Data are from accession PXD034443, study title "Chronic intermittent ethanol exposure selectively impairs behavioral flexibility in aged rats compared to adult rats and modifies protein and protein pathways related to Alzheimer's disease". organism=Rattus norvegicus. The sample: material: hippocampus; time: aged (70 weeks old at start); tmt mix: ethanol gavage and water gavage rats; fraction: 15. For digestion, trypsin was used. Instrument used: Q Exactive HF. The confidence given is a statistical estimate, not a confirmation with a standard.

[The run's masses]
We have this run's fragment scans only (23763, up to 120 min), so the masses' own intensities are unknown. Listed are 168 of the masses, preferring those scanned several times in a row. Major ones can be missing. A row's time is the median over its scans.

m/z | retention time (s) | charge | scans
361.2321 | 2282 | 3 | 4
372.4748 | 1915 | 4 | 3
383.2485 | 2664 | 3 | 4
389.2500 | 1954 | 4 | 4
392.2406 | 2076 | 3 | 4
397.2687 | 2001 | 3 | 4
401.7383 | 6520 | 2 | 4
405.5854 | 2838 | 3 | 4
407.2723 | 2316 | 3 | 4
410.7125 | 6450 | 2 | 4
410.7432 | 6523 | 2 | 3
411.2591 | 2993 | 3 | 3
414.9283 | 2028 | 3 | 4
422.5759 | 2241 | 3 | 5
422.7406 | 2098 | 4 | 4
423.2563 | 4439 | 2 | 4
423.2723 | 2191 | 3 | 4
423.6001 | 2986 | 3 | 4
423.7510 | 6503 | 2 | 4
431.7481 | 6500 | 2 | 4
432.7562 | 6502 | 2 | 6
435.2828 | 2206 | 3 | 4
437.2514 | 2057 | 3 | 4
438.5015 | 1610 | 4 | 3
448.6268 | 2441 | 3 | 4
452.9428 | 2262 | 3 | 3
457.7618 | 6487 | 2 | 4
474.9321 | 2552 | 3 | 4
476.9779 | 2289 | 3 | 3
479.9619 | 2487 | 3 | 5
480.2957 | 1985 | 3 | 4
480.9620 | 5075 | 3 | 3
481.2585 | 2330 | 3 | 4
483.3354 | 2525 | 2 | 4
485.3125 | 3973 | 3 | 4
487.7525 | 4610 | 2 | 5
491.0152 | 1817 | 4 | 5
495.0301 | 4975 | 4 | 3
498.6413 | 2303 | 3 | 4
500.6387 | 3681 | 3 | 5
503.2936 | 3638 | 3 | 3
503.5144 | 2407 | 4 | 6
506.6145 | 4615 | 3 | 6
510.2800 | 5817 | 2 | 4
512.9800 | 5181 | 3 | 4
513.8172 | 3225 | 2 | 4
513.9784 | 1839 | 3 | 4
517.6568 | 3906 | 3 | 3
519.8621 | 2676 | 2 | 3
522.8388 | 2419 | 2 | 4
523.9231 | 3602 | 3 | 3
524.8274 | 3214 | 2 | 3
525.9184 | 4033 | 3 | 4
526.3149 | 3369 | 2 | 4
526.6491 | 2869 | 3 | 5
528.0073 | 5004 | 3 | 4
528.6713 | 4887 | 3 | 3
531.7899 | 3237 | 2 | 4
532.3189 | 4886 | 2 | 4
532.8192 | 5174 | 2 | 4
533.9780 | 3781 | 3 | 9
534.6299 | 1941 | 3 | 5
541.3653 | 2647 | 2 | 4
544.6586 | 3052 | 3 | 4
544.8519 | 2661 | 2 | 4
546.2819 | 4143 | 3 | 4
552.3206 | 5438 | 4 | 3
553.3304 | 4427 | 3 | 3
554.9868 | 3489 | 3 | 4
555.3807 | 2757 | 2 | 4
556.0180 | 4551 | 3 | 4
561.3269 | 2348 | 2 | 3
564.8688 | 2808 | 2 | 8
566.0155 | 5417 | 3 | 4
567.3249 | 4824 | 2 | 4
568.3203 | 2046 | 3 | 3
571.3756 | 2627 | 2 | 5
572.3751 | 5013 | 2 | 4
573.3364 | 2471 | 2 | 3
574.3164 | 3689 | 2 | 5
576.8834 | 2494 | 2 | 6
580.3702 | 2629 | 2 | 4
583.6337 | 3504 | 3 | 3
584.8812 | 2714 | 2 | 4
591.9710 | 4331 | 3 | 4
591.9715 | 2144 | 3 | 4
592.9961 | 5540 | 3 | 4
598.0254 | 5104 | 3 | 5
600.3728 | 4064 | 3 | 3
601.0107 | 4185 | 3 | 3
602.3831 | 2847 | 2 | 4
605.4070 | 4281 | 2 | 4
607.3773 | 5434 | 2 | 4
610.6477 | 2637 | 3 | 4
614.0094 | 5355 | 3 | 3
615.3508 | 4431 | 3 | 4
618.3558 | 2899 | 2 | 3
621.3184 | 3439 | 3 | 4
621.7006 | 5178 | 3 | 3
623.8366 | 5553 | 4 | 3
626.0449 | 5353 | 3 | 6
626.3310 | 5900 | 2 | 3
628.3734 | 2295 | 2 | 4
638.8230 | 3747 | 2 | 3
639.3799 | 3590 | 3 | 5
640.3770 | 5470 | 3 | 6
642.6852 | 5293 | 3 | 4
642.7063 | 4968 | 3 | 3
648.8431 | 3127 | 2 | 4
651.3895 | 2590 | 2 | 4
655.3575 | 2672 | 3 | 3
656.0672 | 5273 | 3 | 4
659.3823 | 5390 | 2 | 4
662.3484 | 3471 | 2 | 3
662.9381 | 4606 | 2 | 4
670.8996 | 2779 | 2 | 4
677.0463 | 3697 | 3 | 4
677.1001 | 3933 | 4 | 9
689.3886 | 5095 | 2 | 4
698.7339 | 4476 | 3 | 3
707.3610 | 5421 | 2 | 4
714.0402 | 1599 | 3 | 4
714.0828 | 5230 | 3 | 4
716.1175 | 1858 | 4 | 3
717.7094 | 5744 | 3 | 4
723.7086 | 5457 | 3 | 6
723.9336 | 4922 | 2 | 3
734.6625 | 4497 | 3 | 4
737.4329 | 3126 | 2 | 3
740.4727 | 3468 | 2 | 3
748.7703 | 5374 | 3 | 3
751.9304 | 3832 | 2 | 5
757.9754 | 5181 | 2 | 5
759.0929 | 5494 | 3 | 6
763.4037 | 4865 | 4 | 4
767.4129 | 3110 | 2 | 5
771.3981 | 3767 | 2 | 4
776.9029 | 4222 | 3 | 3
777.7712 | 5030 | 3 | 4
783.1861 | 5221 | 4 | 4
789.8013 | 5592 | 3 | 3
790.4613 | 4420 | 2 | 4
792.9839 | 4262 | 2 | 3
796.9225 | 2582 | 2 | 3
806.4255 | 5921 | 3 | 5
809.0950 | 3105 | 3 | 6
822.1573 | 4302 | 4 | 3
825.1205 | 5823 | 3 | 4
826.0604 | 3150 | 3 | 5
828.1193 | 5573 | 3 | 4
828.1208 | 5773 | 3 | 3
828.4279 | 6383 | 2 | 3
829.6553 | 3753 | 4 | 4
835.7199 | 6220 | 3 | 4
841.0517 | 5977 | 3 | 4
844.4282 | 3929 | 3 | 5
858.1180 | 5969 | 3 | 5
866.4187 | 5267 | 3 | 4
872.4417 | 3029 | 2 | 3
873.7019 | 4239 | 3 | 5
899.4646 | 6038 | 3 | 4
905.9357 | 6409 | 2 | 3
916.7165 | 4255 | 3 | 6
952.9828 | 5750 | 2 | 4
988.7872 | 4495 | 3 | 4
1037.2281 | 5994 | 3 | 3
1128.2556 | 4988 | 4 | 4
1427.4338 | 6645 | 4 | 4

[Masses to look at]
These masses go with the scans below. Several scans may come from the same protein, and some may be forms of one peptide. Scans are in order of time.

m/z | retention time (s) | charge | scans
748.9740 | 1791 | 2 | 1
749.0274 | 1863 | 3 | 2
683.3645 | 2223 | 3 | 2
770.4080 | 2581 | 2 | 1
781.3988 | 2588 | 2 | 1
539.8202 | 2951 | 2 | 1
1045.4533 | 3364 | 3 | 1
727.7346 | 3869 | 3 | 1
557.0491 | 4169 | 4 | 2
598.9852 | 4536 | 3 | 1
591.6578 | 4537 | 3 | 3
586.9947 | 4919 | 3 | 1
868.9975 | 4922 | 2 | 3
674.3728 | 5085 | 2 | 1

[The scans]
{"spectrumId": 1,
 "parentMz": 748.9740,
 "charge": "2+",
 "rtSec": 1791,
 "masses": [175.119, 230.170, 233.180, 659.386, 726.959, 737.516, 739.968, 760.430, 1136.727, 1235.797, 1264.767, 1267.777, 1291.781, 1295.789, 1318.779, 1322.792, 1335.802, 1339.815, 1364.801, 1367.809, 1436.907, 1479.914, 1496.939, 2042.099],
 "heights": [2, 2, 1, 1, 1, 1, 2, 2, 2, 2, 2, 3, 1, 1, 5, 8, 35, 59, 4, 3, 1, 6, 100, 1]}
Annotated peaks:
175.119 → y1 +R
659.386 → y6
760.430 → y7 +T
737.516 → b1 +[+304.2071]-K[+304.2071]
1136.727 → b5
1235.797 → b6 +V
739.968 → precursor-H2O++
1496.939 → precursor
Sequences that fit:
1. [+304.2071]-K[+304.2071]TGQLVSR	85%
2. none of these	15%

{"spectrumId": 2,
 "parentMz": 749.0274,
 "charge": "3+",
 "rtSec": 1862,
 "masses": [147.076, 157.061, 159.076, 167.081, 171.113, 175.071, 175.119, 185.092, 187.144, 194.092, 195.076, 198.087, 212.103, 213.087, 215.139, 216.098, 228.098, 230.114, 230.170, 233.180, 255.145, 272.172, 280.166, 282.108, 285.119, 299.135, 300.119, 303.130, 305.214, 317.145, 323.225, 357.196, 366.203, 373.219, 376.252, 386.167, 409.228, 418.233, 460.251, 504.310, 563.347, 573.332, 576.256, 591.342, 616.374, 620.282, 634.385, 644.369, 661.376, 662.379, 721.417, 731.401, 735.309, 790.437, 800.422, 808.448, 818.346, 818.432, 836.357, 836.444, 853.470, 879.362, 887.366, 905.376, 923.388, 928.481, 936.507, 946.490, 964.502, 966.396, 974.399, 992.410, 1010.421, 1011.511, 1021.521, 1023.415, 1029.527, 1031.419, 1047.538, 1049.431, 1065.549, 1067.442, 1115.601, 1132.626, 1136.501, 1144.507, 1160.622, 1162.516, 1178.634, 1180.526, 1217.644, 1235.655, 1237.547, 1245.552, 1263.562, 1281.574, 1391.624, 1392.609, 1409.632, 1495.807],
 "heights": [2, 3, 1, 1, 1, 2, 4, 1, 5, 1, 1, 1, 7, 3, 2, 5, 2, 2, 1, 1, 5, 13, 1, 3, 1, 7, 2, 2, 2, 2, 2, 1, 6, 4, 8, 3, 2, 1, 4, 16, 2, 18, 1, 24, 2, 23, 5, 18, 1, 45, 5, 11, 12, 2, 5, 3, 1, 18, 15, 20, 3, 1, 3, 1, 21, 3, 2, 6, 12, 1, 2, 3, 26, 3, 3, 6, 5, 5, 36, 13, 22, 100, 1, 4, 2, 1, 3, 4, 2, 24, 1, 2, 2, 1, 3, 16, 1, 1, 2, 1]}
Annotated peaks:
175.119 → y1 +R
272.172 → y2 +P
373.219 → y3 +T
460.251 → y4 +S
620.282 → y5 +C[+57.0215]
735.309 → y6 +D
836.357 → y7 +T
923.388 → y8 +S
1010.421 → y9 +S
1067.442 → y10 +G
1180.526 → y11 +L
1281.574 → y12 +T
1409.632 → y13 +Q
376.252 → b1 +[+304.2071]-A
504.310 → b2 +Q
591.342 → b3 +S
662.379 → b4 +A
836.444 → b6 +SS
964.502 → b7 +Q
1065.549 → b8 +T
1178.634 → b9 +L
1235.655 → b10 +G
255.145 → y2-NH3
818.346 → y7-H2O
905.376 → y8-H2O
992.410 → y9-H2O
1049.431 → y10-H2O
1162.516 → y11-H2O
1263.562 → y12-H2O
1391.624 → y13-H2O
1392.609 → y13-NH3
573.332 → b3-H2O
644.369 → b4-H2O
731.401 → b5-H2O
818.432 → b6-H2O
946.490 → b7-H2O
1047.538 → b8-H2O
1160.622 → b9-H2O
1217.644 → b10-H2O
563.347 → a3
634.385 → a4
808.448 → a6
936.507 → a7
147.076 → int. SS-CO
157.061 → int. SS-H2O
159.076 → int. SA
171.113 → int. LG
175.071 → int. SS
187.144 → int. TL-CO
198.087 → int. QS-H2O
212.103 → int. QT-H2O
215.139 → int. TL
216.098 → int. QS
230.114 → int. QT
285.119 → int. SSQ-H2O
299.135 → int. SQT-H2O
303.130 → int. SSQ
317.145 → int. SQT
305.214 → whole tag
Sequences that fit:
1. [+304.2071]-AQSASSQTLGSSTDC[+57.0215]STPR	99%

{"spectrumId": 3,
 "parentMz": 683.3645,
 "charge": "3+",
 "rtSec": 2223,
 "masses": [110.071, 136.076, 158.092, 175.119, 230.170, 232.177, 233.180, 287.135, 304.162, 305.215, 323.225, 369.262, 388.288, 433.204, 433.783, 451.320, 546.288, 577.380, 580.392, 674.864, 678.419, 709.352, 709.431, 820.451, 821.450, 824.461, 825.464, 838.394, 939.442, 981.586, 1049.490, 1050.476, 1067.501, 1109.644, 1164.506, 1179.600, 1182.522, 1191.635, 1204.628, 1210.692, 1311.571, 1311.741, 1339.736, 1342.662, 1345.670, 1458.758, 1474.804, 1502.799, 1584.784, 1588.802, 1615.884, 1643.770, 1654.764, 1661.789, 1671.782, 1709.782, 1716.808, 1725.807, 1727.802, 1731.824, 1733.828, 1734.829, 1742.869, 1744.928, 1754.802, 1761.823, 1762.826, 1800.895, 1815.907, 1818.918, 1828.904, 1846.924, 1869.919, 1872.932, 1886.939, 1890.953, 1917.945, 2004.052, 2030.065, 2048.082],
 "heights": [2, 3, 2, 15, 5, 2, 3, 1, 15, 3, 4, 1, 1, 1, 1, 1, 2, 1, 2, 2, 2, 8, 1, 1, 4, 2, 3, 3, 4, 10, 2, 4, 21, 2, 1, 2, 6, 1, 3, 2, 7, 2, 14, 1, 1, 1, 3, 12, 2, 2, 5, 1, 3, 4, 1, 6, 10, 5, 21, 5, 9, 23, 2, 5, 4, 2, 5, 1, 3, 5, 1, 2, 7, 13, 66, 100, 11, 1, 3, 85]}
Annotated peaks:
175.119 → y1 +R
304.162 → y2 +E
433.204 → y3 +E
546.288 → y4 +L
709.352 → y5 +Y
838.394 → y6 +E
939.442 → y7 +T
1067.501 → y8 +Q
1182.522 → y9 +D
1311.571 → y10 +E
369.262 → b1++ +[+304.2071]-K[+304.2071]
433.783 → b2++ +E
981.586 → b3 +D
1109.644 → b4 +Q
1210.692 → b5 +T
1339.736 → b6 +E
1502.799 → b7 +Y
1615.884 → b8 +L
1744.928 → b9 +E
158.092 → y1-NH3
287.135 → y2-NH3
1049.490 → y8-H2O
1050.476 → y8-NH3
1164.506 → y9-H2O
1311.741 → a6
1474.804 → a7
2048.082 → precursor
136.076 → Imm-Y
305.215 → whole tag
Sequences that fit:
1. [+304.2071]-K[+304.2071]EDQTEYLEER	99%

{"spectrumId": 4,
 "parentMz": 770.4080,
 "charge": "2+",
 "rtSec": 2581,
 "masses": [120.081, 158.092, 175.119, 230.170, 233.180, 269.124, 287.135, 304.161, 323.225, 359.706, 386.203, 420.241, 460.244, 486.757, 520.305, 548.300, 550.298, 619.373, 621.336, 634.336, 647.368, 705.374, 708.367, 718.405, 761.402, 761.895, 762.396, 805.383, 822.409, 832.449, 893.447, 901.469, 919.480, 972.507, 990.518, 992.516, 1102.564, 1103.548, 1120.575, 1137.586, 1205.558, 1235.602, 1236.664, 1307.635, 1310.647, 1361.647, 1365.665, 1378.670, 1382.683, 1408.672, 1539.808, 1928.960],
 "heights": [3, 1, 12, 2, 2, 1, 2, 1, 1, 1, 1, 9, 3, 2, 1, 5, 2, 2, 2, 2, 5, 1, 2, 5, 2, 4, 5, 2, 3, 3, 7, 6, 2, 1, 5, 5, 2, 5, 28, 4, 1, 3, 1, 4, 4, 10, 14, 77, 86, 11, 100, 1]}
Annotated peaks:
175.119 → y1 +R
304.161 → y2 +E
550.298 → y4 +FV
621.336 → y5 +A
708.367 → y6 +S
822.409 → y7 +N
893.447 → y8 +A
992.516 → y9 +V
1120.575 → y10 +Q
420.241 → b1 +[+304.2071]-D
548.300 → b2 +Q
647.368 → b3 +V
718.405 → b4 +A
832.449 → b5 +N
919.480 → b6 +S
990.518 → b7 +A
1137.586 → b8 +F
1236.664 → b9 +V
158.092 → y1-NH3
287.135 → y2-NH3
386.203 → y3-NH3
805.383 → y7-NH3
1102.564 → y10-H2O
1103.548 → y10-NH3
901.469 → b6-H2O
972.507 → b7-H2O
520.305 → a2
619.373 → a3
761.402 → precursor-H2O++
761.895 → precursor-NH3++
1539.808 → precursor
120.081 → Imm-F
762.396 → precursor-NH3++ iso1
Sequences that fit:
1. [+304.2071]-DQVANSAFVER	99%

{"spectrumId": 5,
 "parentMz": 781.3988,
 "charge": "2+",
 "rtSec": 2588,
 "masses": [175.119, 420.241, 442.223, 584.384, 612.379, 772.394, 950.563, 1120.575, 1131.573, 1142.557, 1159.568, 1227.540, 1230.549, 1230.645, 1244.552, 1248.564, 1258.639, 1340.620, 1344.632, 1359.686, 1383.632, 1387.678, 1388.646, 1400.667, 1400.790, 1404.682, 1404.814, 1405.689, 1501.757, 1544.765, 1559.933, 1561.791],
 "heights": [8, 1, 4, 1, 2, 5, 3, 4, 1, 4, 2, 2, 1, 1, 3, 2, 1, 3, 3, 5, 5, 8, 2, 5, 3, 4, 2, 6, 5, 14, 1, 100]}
Annotated peaks:
175.119 → y1 +R
1120.575 → y10
442.223 → b1 +[+304.2071]-D[+21.9819]
1159.568 → b8
1258.639 → b9 +V
1387.678 → b10 +E
1131.573 → a8
1230.645 → a9
1359.686 → a10
772.394 → precursor-H2O++
1561.791 → precursor
Sequences that fit:
1. [+304.2071]-DQVANSAFVER and a sodium ion in place of a proton (+21.982 Da), position not fixed by the fragments	40%
2. none of these	60%

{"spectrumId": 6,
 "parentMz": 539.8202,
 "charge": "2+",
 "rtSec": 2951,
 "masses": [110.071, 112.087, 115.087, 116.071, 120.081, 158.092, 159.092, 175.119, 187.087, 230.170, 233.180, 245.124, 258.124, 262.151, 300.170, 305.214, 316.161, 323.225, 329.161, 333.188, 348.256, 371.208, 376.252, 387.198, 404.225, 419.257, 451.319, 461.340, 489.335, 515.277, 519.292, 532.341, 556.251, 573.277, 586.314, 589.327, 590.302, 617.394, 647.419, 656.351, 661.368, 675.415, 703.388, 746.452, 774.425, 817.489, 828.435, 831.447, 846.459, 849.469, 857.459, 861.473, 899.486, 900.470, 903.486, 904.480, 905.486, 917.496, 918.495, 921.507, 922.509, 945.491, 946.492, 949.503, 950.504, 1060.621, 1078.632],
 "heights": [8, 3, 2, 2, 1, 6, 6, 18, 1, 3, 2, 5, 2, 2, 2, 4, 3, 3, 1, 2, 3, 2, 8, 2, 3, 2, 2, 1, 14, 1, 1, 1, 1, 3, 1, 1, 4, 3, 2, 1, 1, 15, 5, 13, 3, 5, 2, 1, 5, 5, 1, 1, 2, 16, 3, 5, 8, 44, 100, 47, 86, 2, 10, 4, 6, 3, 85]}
Annotated peaks:
175.119 → y1 +R
262.151 → y2 +S
333.188 → y3 +A
404.225 → y4 +A
590.302 → y5 +W
703.388 → y6 +L
376.252 → b1 +[+304.2071]-A
489.335 → b2 +L
675.415 → b3 +W
746.452 → b4 +A
817.489 → b5 +A
158.092 → y1-NH3
245.124 → y2-NH3
316.161 → y3-NH3
387.198 → y4-NH3
573.277 → y5-NH3
348.256 → a1
461.340 → a2
647.419 → a3
1078.632 → precursor
112.087 → Imm-R-NH3
159.092 → Imm-W
305.214 → whole tag
Sequences that fit:
1. [+304.2071]-ALWAASR	99%

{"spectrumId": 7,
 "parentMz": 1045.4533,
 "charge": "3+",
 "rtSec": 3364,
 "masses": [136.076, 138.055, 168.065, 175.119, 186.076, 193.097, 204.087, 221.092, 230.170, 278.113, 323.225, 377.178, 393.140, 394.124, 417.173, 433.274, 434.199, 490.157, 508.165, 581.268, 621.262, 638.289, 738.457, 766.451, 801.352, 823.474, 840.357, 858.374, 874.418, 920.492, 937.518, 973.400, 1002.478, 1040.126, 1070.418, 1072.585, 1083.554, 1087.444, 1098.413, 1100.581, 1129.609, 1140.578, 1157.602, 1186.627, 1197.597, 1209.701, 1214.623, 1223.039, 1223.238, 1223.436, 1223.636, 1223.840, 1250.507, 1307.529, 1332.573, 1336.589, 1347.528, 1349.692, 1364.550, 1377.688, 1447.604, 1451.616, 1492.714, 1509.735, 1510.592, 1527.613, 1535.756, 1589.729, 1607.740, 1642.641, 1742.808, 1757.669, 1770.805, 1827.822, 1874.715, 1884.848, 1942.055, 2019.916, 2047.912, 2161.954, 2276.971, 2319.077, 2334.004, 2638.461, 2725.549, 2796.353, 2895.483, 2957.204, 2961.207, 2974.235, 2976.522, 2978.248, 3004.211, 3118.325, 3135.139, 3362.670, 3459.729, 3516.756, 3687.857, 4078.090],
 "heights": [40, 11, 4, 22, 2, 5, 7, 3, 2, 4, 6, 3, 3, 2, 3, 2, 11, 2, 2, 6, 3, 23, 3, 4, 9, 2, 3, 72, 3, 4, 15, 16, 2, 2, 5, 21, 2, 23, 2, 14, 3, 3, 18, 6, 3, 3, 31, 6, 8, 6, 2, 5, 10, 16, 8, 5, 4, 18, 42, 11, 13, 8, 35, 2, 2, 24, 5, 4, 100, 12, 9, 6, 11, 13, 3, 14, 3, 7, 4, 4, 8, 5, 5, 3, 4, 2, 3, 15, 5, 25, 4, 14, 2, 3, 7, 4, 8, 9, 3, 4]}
Annotated peaks:
175.119 → y1 +R
377.178 → y3 +SD
434.199 → y4 +G
581.268 → y5 +F
638.289 → y6 +G
801.352 → y7 +Y
858.374 → y8 +G
973.400 → y9 +D
1087.444 → y10 +N
1250.507 → y11 +Y
1307.529 → y12 +G
1364.550 → y13 +G
1527.613 → y14 +Y
1642.641 → y15 +D
1757.669 → y16 +D
766.451 → b4
823.474 → b5 +G
937.518 → b7 +GG
1100.581 → b8 +Y
1157.602 → b9 +G
1214.623 → b10 +G
1377.688 → b11 +Y
1492.714 → b12 +D
1607.740 → b13 +D
1770.805 → b14 +Y
1827.822 → b15 +G
1884.848 → b16 +G
2047.912 → b17 +Y
2161.954 → b18 +N
2276.971 → b19 +D
2334.004 → b20 +G
417.173 → y4-NH3
621.262 → y6-NH3
840.357 → y8-H2O
1070.418 → y10-NH3
1347.528 → y13-NH3
1510.592 → y14-NH3
920.492 → b7-NH3
1083.554 → b8-NH3
1140.578 → b9-NH3
1197.597 → b10-NH3
1589.729 → b13-H2O
738.457 → a4
1072.585 → a8
1129.609 → a9
1186.627 → a10
1349.692 → a11
1742.808 → a14
2019.916 → a17
193.097 → int. YG-CO
221.092 → int. YG
278.113 → int. YN
393.140 → int. YND
394.124 → int. YDD
136.076 → Imm-Y
Sequences that fit:
1. [+304.2071]-R[+14.0157]GAYGGGYGGYDDYGGYNDGYGFGSDR	85%
2. none of these	15%

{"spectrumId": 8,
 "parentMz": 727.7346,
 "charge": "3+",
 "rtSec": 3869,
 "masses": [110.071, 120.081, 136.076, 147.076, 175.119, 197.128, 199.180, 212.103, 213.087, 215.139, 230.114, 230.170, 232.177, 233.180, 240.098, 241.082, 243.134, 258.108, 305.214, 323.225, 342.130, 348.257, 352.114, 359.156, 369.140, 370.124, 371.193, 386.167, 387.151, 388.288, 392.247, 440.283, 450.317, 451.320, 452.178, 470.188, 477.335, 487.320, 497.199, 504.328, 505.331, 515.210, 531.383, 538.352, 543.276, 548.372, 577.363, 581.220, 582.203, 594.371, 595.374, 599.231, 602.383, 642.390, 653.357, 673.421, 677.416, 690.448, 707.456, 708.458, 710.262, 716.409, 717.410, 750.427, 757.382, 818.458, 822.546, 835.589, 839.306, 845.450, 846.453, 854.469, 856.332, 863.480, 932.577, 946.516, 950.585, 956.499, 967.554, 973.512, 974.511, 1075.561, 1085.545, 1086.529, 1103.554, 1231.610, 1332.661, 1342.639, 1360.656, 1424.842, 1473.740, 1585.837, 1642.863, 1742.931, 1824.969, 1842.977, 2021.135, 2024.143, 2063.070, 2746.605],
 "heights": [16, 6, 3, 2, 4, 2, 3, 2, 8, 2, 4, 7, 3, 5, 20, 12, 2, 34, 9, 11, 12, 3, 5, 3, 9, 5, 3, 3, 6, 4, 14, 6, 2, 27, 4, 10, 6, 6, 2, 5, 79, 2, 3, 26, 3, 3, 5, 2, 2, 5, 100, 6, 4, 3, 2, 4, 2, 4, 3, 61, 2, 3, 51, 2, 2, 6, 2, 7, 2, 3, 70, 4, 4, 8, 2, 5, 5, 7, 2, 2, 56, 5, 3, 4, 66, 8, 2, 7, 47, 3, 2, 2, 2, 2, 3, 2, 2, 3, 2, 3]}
Annotated peaks:
451.320 → y1 +K[+304.2071]
538.352 → y2 +S
595.374 → y3 +G
708.458 → y4 +I
950.585 → y6 +EI
392.247 → b1 +[+304.2071]-S
505.331 → b2 +L
602.383 → b3 +P
717.410 → b4 +D
846.453 → b5 +E
974.511 → b6 +Q
1103.554 → b7 +E
1231.610 → b8 +Q
1360.656 → b9 +E
1473.740 → b10 +I
577.363 → y3-H2O
690.448 → y4-H2O
932.577 → y6-H2O
487.320 → b2-H2O
956.499 → b6-H2O
1085.545 → b7-H2O
1086.529 → b7-NH3
1342.639 → b9-H2O
477.335 → a2
818.458 → a5
946.516 → a6
1075.561 → a7
1332.661 → a9
213.087 → int. PD
215.139 → int. EI-CO
230.114 → int. EQ-CO
240.098 → int. EQ-H2O
243.134 → int. EI
258.108 → int. EQ
342.130 → int. PDE
369.140 → int. EQE-H2O
371.193 → int. QEI
386.167 → int. QEQ
387.151 → int. EQE
470.188 → int. PDEQ
515.210 → int. EQEQ
599.231 → int. PDEQE
305.214 → whole tag
Sequences that fit:
1. [+304.2071]-SLPDEQEQEIIGSK[+304.2071]	99%

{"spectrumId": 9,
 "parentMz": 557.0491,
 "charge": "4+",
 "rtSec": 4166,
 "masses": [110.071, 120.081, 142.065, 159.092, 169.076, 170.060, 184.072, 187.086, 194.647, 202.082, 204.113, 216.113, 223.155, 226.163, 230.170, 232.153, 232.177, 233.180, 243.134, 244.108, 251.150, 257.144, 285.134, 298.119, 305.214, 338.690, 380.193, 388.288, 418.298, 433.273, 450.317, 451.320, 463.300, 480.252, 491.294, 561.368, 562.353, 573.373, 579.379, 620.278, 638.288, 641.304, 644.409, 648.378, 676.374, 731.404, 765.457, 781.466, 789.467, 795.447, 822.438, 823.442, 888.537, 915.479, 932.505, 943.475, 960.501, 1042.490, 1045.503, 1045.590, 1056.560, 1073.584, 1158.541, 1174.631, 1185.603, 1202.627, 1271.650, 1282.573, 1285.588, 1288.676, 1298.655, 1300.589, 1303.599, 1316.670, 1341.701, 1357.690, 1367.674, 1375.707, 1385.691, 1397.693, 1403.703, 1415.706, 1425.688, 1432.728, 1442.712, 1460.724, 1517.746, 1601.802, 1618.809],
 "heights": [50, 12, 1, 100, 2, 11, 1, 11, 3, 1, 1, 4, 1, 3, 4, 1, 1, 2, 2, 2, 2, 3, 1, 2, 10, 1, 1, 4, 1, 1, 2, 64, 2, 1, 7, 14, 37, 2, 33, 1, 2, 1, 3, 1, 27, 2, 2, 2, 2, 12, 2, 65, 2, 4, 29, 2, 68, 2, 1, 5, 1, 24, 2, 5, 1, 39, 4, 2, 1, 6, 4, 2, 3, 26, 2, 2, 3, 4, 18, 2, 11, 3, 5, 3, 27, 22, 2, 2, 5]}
Annotated peaks:
451.320 → y1 +K[+304.2071]
226.163 → y1++
579.379 → y2 +Q
765.457 → y3 +W
491.294 → b1 +[+304.2071]-W
676.374 → b3 +AN
823.442 → b4 +F
960.501 → b5 +H
1073.584 → b6 +L
1202.627 → b7 +E
1316.670 → b8 +N
1403.703 → b9 +S
1460.724 → b10 +G
561.368 → y2-H2O
562.353 → y2-NH3
943.475 → b5-NH3
1056.560 → b6-NH3
1185.603 → b7-NH3
1298.655 → b8-H2O
1385.691 → b9-H2O
1442.712 → b10-H2O
463.300 → a1
648.378 → a3
795.447 → a4
932.505 → a5
1045.590 → a6
1174.631 → a7
1288.676 → a8
1375.707 → a9
1432.728 → a10
184.072 → int. NS-H2O
202.082 → int. NS
216.113 → int. GW-CO
223.155 → int. HL-CO
243.134 → int. LE
244.108 → int. GW
251.150 → int. HL
285.134 → int. FH
380.193 → int. HLE
110.071 → Imm-H
120.081 → Imm-F
159.092 → Imm-W
305.214 → whole tag
Sequences that fit:
1. [+304.2071]-WANFHLENSGWQK[+304.2071]	99%

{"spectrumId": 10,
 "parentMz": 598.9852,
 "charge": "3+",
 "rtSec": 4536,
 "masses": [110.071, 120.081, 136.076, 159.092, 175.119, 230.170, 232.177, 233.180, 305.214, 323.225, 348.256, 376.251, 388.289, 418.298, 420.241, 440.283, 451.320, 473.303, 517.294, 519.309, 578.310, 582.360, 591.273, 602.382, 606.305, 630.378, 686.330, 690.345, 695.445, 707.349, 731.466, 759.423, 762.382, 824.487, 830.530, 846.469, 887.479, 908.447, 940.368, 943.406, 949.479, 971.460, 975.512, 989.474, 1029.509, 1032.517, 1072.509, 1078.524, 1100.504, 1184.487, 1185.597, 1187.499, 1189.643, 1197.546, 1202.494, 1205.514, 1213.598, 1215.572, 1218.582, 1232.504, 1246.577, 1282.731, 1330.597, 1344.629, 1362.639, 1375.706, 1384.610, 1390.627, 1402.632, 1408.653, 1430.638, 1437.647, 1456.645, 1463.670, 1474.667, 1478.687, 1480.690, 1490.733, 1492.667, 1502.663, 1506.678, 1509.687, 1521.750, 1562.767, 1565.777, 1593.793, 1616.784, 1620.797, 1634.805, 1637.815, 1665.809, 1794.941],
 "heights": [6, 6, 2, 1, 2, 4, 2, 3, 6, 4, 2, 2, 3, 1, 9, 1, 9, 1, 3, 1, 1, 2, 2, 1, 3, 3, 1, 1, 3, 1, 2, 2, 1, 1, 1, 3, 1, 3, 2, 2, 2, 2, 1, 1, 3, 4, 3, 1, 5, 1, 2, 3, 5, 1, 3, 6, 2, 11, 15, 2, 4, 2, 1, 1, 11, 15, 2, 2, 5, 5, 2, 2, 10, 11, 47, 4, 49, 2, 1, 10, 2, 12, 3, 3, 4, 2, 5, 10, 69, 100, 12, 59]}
Annotated peaks:
451.320 → y1 +K[+304.2071]
582.360 → y2 +M
695.445 → y3 +L
846.469 → y4 +E[+21.9819]
975.512 → y5 +E
1189.643 → y7 +TL
1375.706 → y9 +GE
420.241 → b1 +[+304.2071]-D
606.305 → b3 +GE
707.349 → b4 +T
949.479 → b6 +LE
1100.504 → b7 +E[+21.9819]
1213.598 → b8 +L
1344.629 → b9 +M
578.310 → a3
1072.509 → a7
1185.597 → a8
1794.941 → precursor
305.214 → whole tag
Sequences that fit:
1. [+304.2071]-DGETLEELMK[+304.2071] plus a sodium ion in place of a proton (+21.982 Da), site not determined	40%
2. none of these	60%

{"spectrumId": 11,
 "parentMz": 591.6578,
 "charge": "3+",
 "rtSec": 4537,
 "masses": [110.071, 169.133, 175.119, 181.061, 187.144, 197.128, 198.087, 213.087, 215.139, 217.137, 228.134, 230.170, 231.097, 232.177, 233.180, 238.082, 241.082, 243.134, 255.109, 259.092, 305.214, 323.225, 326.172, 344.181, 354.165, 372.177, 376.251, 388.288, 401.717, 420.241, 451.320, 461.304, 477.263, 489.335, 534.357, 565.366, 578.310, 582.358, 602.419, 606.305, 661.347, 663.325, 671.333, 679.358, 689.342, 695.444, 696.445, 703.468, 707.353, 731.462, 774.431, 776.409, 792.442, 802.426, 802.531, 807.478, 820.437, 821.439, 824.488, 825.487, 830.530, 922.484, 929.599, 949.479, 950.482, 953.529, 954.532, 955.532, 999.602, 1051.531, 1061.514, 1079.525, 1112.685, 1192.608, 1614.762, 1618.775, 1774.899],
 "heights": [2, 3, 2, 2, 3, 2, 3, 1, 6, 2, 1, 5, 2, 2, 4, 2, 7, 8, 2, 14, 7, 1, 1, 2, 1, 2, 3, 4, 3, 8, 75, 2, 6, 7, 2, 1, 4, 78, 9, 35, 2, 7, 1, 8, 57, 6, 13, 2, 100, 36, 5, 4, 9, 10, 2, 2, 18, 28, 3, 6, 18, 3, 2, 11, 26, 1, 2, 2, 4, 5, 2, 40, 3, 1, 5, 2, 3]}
Annotated peaks:
451.320 → y1 +K[+304.2071]
582.358 → y2 +M
695.444 → y3 +L
824.488 → y4 +E
953.529 → y5 +E
420.241 → b1 +[+304.2071]-D
477.263 → b2 +G
606.305 → b3 +E
707.353 → b4 +T
820.437 → b5 +L
949.479 → b6 +E
689.342 → b4-H2O
802.426 → b5-H2O
578.310 → a3
679.358 → a4
792.442 → a5
187.144 → int. TL-CO
197.128 → int. TL-H2O
213.087 → int. ET-H2O
215.139 → int. TL
231.097 → int. ET
241.082 → int. EE-H2O
243.134 → int. LE
259.092 → int. EE
326.172 → int. ETL-H2O
344.181 → int. ETL
354.165 → int. LEE-H2O
372.177 → int. LEE
305.214 → whole tag
Sequences that fit:
1. [+304.2071]-DGETLEELMK[+304.2071]	99%

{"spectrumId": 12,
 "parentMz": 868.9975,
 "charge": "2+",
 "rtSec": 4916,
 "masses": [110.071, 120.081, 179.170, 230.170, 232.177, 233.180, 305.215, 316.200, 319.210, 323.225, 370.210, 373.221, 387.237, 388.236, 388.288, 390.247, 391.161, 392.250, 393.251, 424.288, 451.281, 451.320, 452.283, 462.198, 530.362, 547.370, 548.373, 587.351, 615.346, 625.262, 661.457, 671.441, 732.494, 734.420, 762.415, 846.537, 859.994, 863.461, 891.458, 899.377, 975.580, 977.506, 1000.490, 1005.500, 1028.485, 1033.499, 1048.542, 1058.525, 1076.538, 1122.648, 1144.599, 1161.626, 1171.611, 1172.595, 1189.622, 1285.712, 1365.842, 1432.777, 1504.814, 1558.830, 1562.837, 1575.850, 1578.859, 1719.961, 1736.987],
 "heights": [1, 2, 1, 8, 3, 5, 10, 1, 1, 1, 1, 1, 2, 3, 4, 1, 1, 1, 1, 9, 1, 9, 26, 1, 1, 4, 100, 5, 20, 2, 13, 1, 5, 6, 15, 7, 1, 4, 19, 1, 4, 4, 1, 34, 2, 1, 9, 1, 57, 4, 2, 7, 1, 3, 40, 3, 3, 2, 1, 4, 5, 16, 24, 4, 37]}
Annotated peaks:
451.320 → y1 +K[+304.2071]
548.373 → y2 +P
661.457 → y3 +L
732.494 → y4 +A
846.537 → y5 +N
975.580 → y6 +E
1122.648 → y7 +F
1285.712 → y8 +Y
452.283 → b1 +[+304.2071]-F
615.346 → b2 +Y
762.415 → b3 +F
891.458 → b4 +E
1005.500 → b5 +N
1076.538 → b6 +A
1189.622 → b7 +L
530.362 → y2-H2O
1058.525 → b6-H2O
1171.611 → b7-H2O
1172.595 → b7-NH3
424.288 → a1
587.351 → a2
734.420 → a3
863.461 → a4
977.506 → a5
1048.542 → a6
1161.626 → a7
859.994 → precursor-H2O++
1736.987 → precursor
391.161 → int. FEN
462.198 → int. FENA
120.081 → Imm-F
305.215 → whole tag
Sequences that fit:
1. [+304.2071]-FYFENALPK[+304.2071]	99%

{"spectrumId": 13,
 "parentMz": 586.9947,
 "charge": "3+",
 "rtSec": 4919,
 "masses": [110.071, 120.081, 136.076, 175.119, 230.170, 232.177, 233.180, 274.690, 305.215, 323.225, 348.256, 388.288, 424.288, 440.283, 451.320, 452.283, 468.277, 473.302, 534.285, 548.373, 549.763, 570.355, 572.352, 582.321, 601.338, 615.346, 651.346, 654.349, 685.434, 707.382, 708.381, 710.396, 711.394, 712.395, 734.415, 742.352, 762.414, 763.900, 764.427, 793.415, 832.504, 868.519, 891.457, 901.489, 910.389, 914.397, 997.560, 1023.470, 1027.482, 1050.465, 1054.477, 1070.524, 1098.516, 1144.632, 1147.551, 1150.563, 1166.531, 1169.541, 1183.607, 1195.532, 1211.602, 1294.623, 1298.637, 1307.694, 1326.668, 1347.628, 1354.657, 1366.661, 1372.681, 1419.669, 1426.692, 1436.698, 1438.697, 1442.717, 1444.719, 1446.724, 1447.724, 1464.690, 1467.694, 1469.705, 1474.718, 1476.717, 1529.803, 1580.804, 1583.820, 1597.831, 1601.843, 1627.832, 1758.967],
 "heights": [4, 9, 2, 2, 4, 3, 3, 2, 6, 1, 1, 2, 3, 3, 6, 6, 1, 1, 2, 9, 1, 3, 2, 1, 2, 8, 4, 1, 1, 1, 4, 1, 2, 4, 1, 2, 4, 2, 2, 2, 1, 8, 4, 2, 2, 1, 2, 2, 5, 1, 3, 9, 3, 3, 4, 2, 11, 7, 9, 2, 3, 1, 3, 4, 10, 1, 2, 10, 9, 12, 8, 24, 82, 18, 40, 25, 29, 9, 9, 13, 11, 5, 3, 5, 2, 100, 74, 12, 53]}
Annotated peaks: no ion series assigned
Sequences that fit: no reliable match

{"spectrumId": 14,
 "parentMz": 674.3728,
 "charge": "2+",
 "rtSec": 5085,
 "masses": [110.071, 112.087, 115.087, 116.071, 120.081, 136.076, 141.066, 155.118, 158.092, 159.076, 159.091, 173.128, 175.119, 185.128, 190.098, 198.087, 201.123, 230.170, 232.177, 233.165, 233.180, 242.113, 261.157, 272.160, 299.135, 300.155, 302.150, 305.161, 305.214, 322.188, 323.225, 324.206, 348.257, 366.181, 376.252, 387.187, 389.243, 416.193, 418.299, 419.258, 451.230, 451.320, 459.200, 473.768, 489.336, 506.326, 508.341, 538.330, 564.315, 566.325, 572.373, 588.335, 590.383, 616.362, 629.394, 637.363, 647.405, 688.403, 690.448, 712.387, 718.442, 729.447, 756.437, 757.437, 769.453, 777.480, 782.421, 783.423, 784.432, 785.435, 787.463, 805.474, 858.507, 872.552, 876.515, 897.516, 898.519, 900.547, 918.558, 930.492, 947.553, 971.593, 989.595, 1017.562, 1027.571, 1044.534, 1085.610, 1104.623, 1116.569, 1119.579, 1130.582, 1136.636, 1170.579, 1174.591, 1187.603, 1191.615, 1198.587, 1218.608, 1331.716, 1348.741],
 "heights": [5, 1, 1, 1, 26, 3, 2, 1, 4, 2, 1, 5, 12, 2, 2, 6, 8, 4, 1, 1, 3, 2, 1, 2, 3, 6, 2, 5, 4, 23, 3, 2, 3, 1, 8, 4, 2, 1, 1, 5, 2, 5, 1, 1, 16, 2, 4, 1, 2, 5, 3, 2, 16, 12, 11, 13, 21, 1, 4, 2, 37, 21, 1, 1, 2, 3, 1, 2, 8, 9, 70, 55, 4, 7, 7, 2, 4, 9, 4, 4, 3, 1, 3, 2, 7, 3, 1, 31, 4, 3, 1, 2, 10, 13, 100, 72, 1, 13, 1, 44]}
Annotated peaks:
175.119 → y1 +R
322.188 → y2 +F
451.230 → y3 +E
564.315 → y4 +L
782.421 → y6 +AF
419.258 → b1 +[+304.2071]-N
566.325 → b2 +F
637.363 → b3 +A
784.432 → b4 +F
897.516 → b5 +L
158.092 → y1-NH3
305.161 → y2-NH3
538.330 → a2
756.437 → a4
112.087 → Imm-R-NH3
120.081 → Imm-F
305.214 → whole tag
Sequences that fit:
1. [+304.2071]-NFAFLEFR	90%

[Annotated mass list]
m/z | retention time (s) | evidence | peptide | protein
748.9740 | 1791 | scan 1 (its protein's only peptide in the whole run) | [+304.2071]-K[+304.2071]TGQLVSR | Abcb8 (rests on one peptide)
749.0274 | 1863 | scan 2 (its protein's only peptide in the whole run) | [+304.2071]-AQSASSQTLGSSTDC[+57.0215]STPR | Tmem266 (rests on one peptide)
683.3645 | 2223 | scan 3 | [+304.2071]-K[+304.2071]EDQTEYLEER | Hsp90aa1 (or a close relative)
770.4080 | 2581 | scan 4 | [+304.2071]-DQVANSAFVER | Hsp90aa1
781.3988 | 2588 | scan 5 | [+304.2071]-DQVANSAFVER + a sodium ion in place of a proton (+21.982 Da) (site open) (only a guess) | Hsp90aa1, if the peptide is right
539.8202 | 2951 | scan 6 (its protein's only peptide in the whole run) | [+304.2071]-ALWAASR | Ipo9 (rests on one peptide)
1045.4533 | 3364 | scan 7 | [+304.2071]-R[+14.0157]GAYGGGYGGYDDYGGYNDGYGFGSDR | Hnrnph2
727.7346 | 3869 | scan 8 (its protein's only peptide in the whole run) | [+304.2071]-SLPDEQEQEIIGSK[+304.2071] | Notch2 (rests on one peptide)
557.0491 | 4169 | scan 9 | [+304.2071]-WANFHLENSGWQK[+304.2071] | Pls3
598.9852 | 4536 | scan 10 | [+304.2071]-DGETLEELMK[+304.2071] with a sodium ion in place of a proton (+21.982 Da); the site is not settled (only a guess) | Pls3, if the peptide is right
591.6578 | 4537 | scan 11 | [+304.2071]-DGETLEELMK[+304.2071] | Pls3
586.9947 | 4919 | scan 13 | unassigned | -
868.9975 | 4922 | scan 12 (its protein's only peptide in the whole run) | [+304.2071]-FYFENALPK[+304.2071] | Camk2d (rests on one peptide)
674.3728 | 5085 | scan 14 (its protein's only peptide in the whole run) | [+304.2071]-NFAFLEFR | U2af2 (rests on one peptide)

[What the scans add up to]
- Scans 3 and 4: 2 peptides of Heat shock protein HSP 90-alpha (Hsp90aa1, P82995). These scans cover residues 191-201 and 501-511 of its 733 residues. 1 of the peptides could also come from a close relative. Scan 5 may belong here too.
- Scans 9 and 11: 2 peptides of Plastin-3 (Pls3, Q63598). These scans cover residues 257-266 and 276-288 of its 630 residues. Scan 10 may belong here too.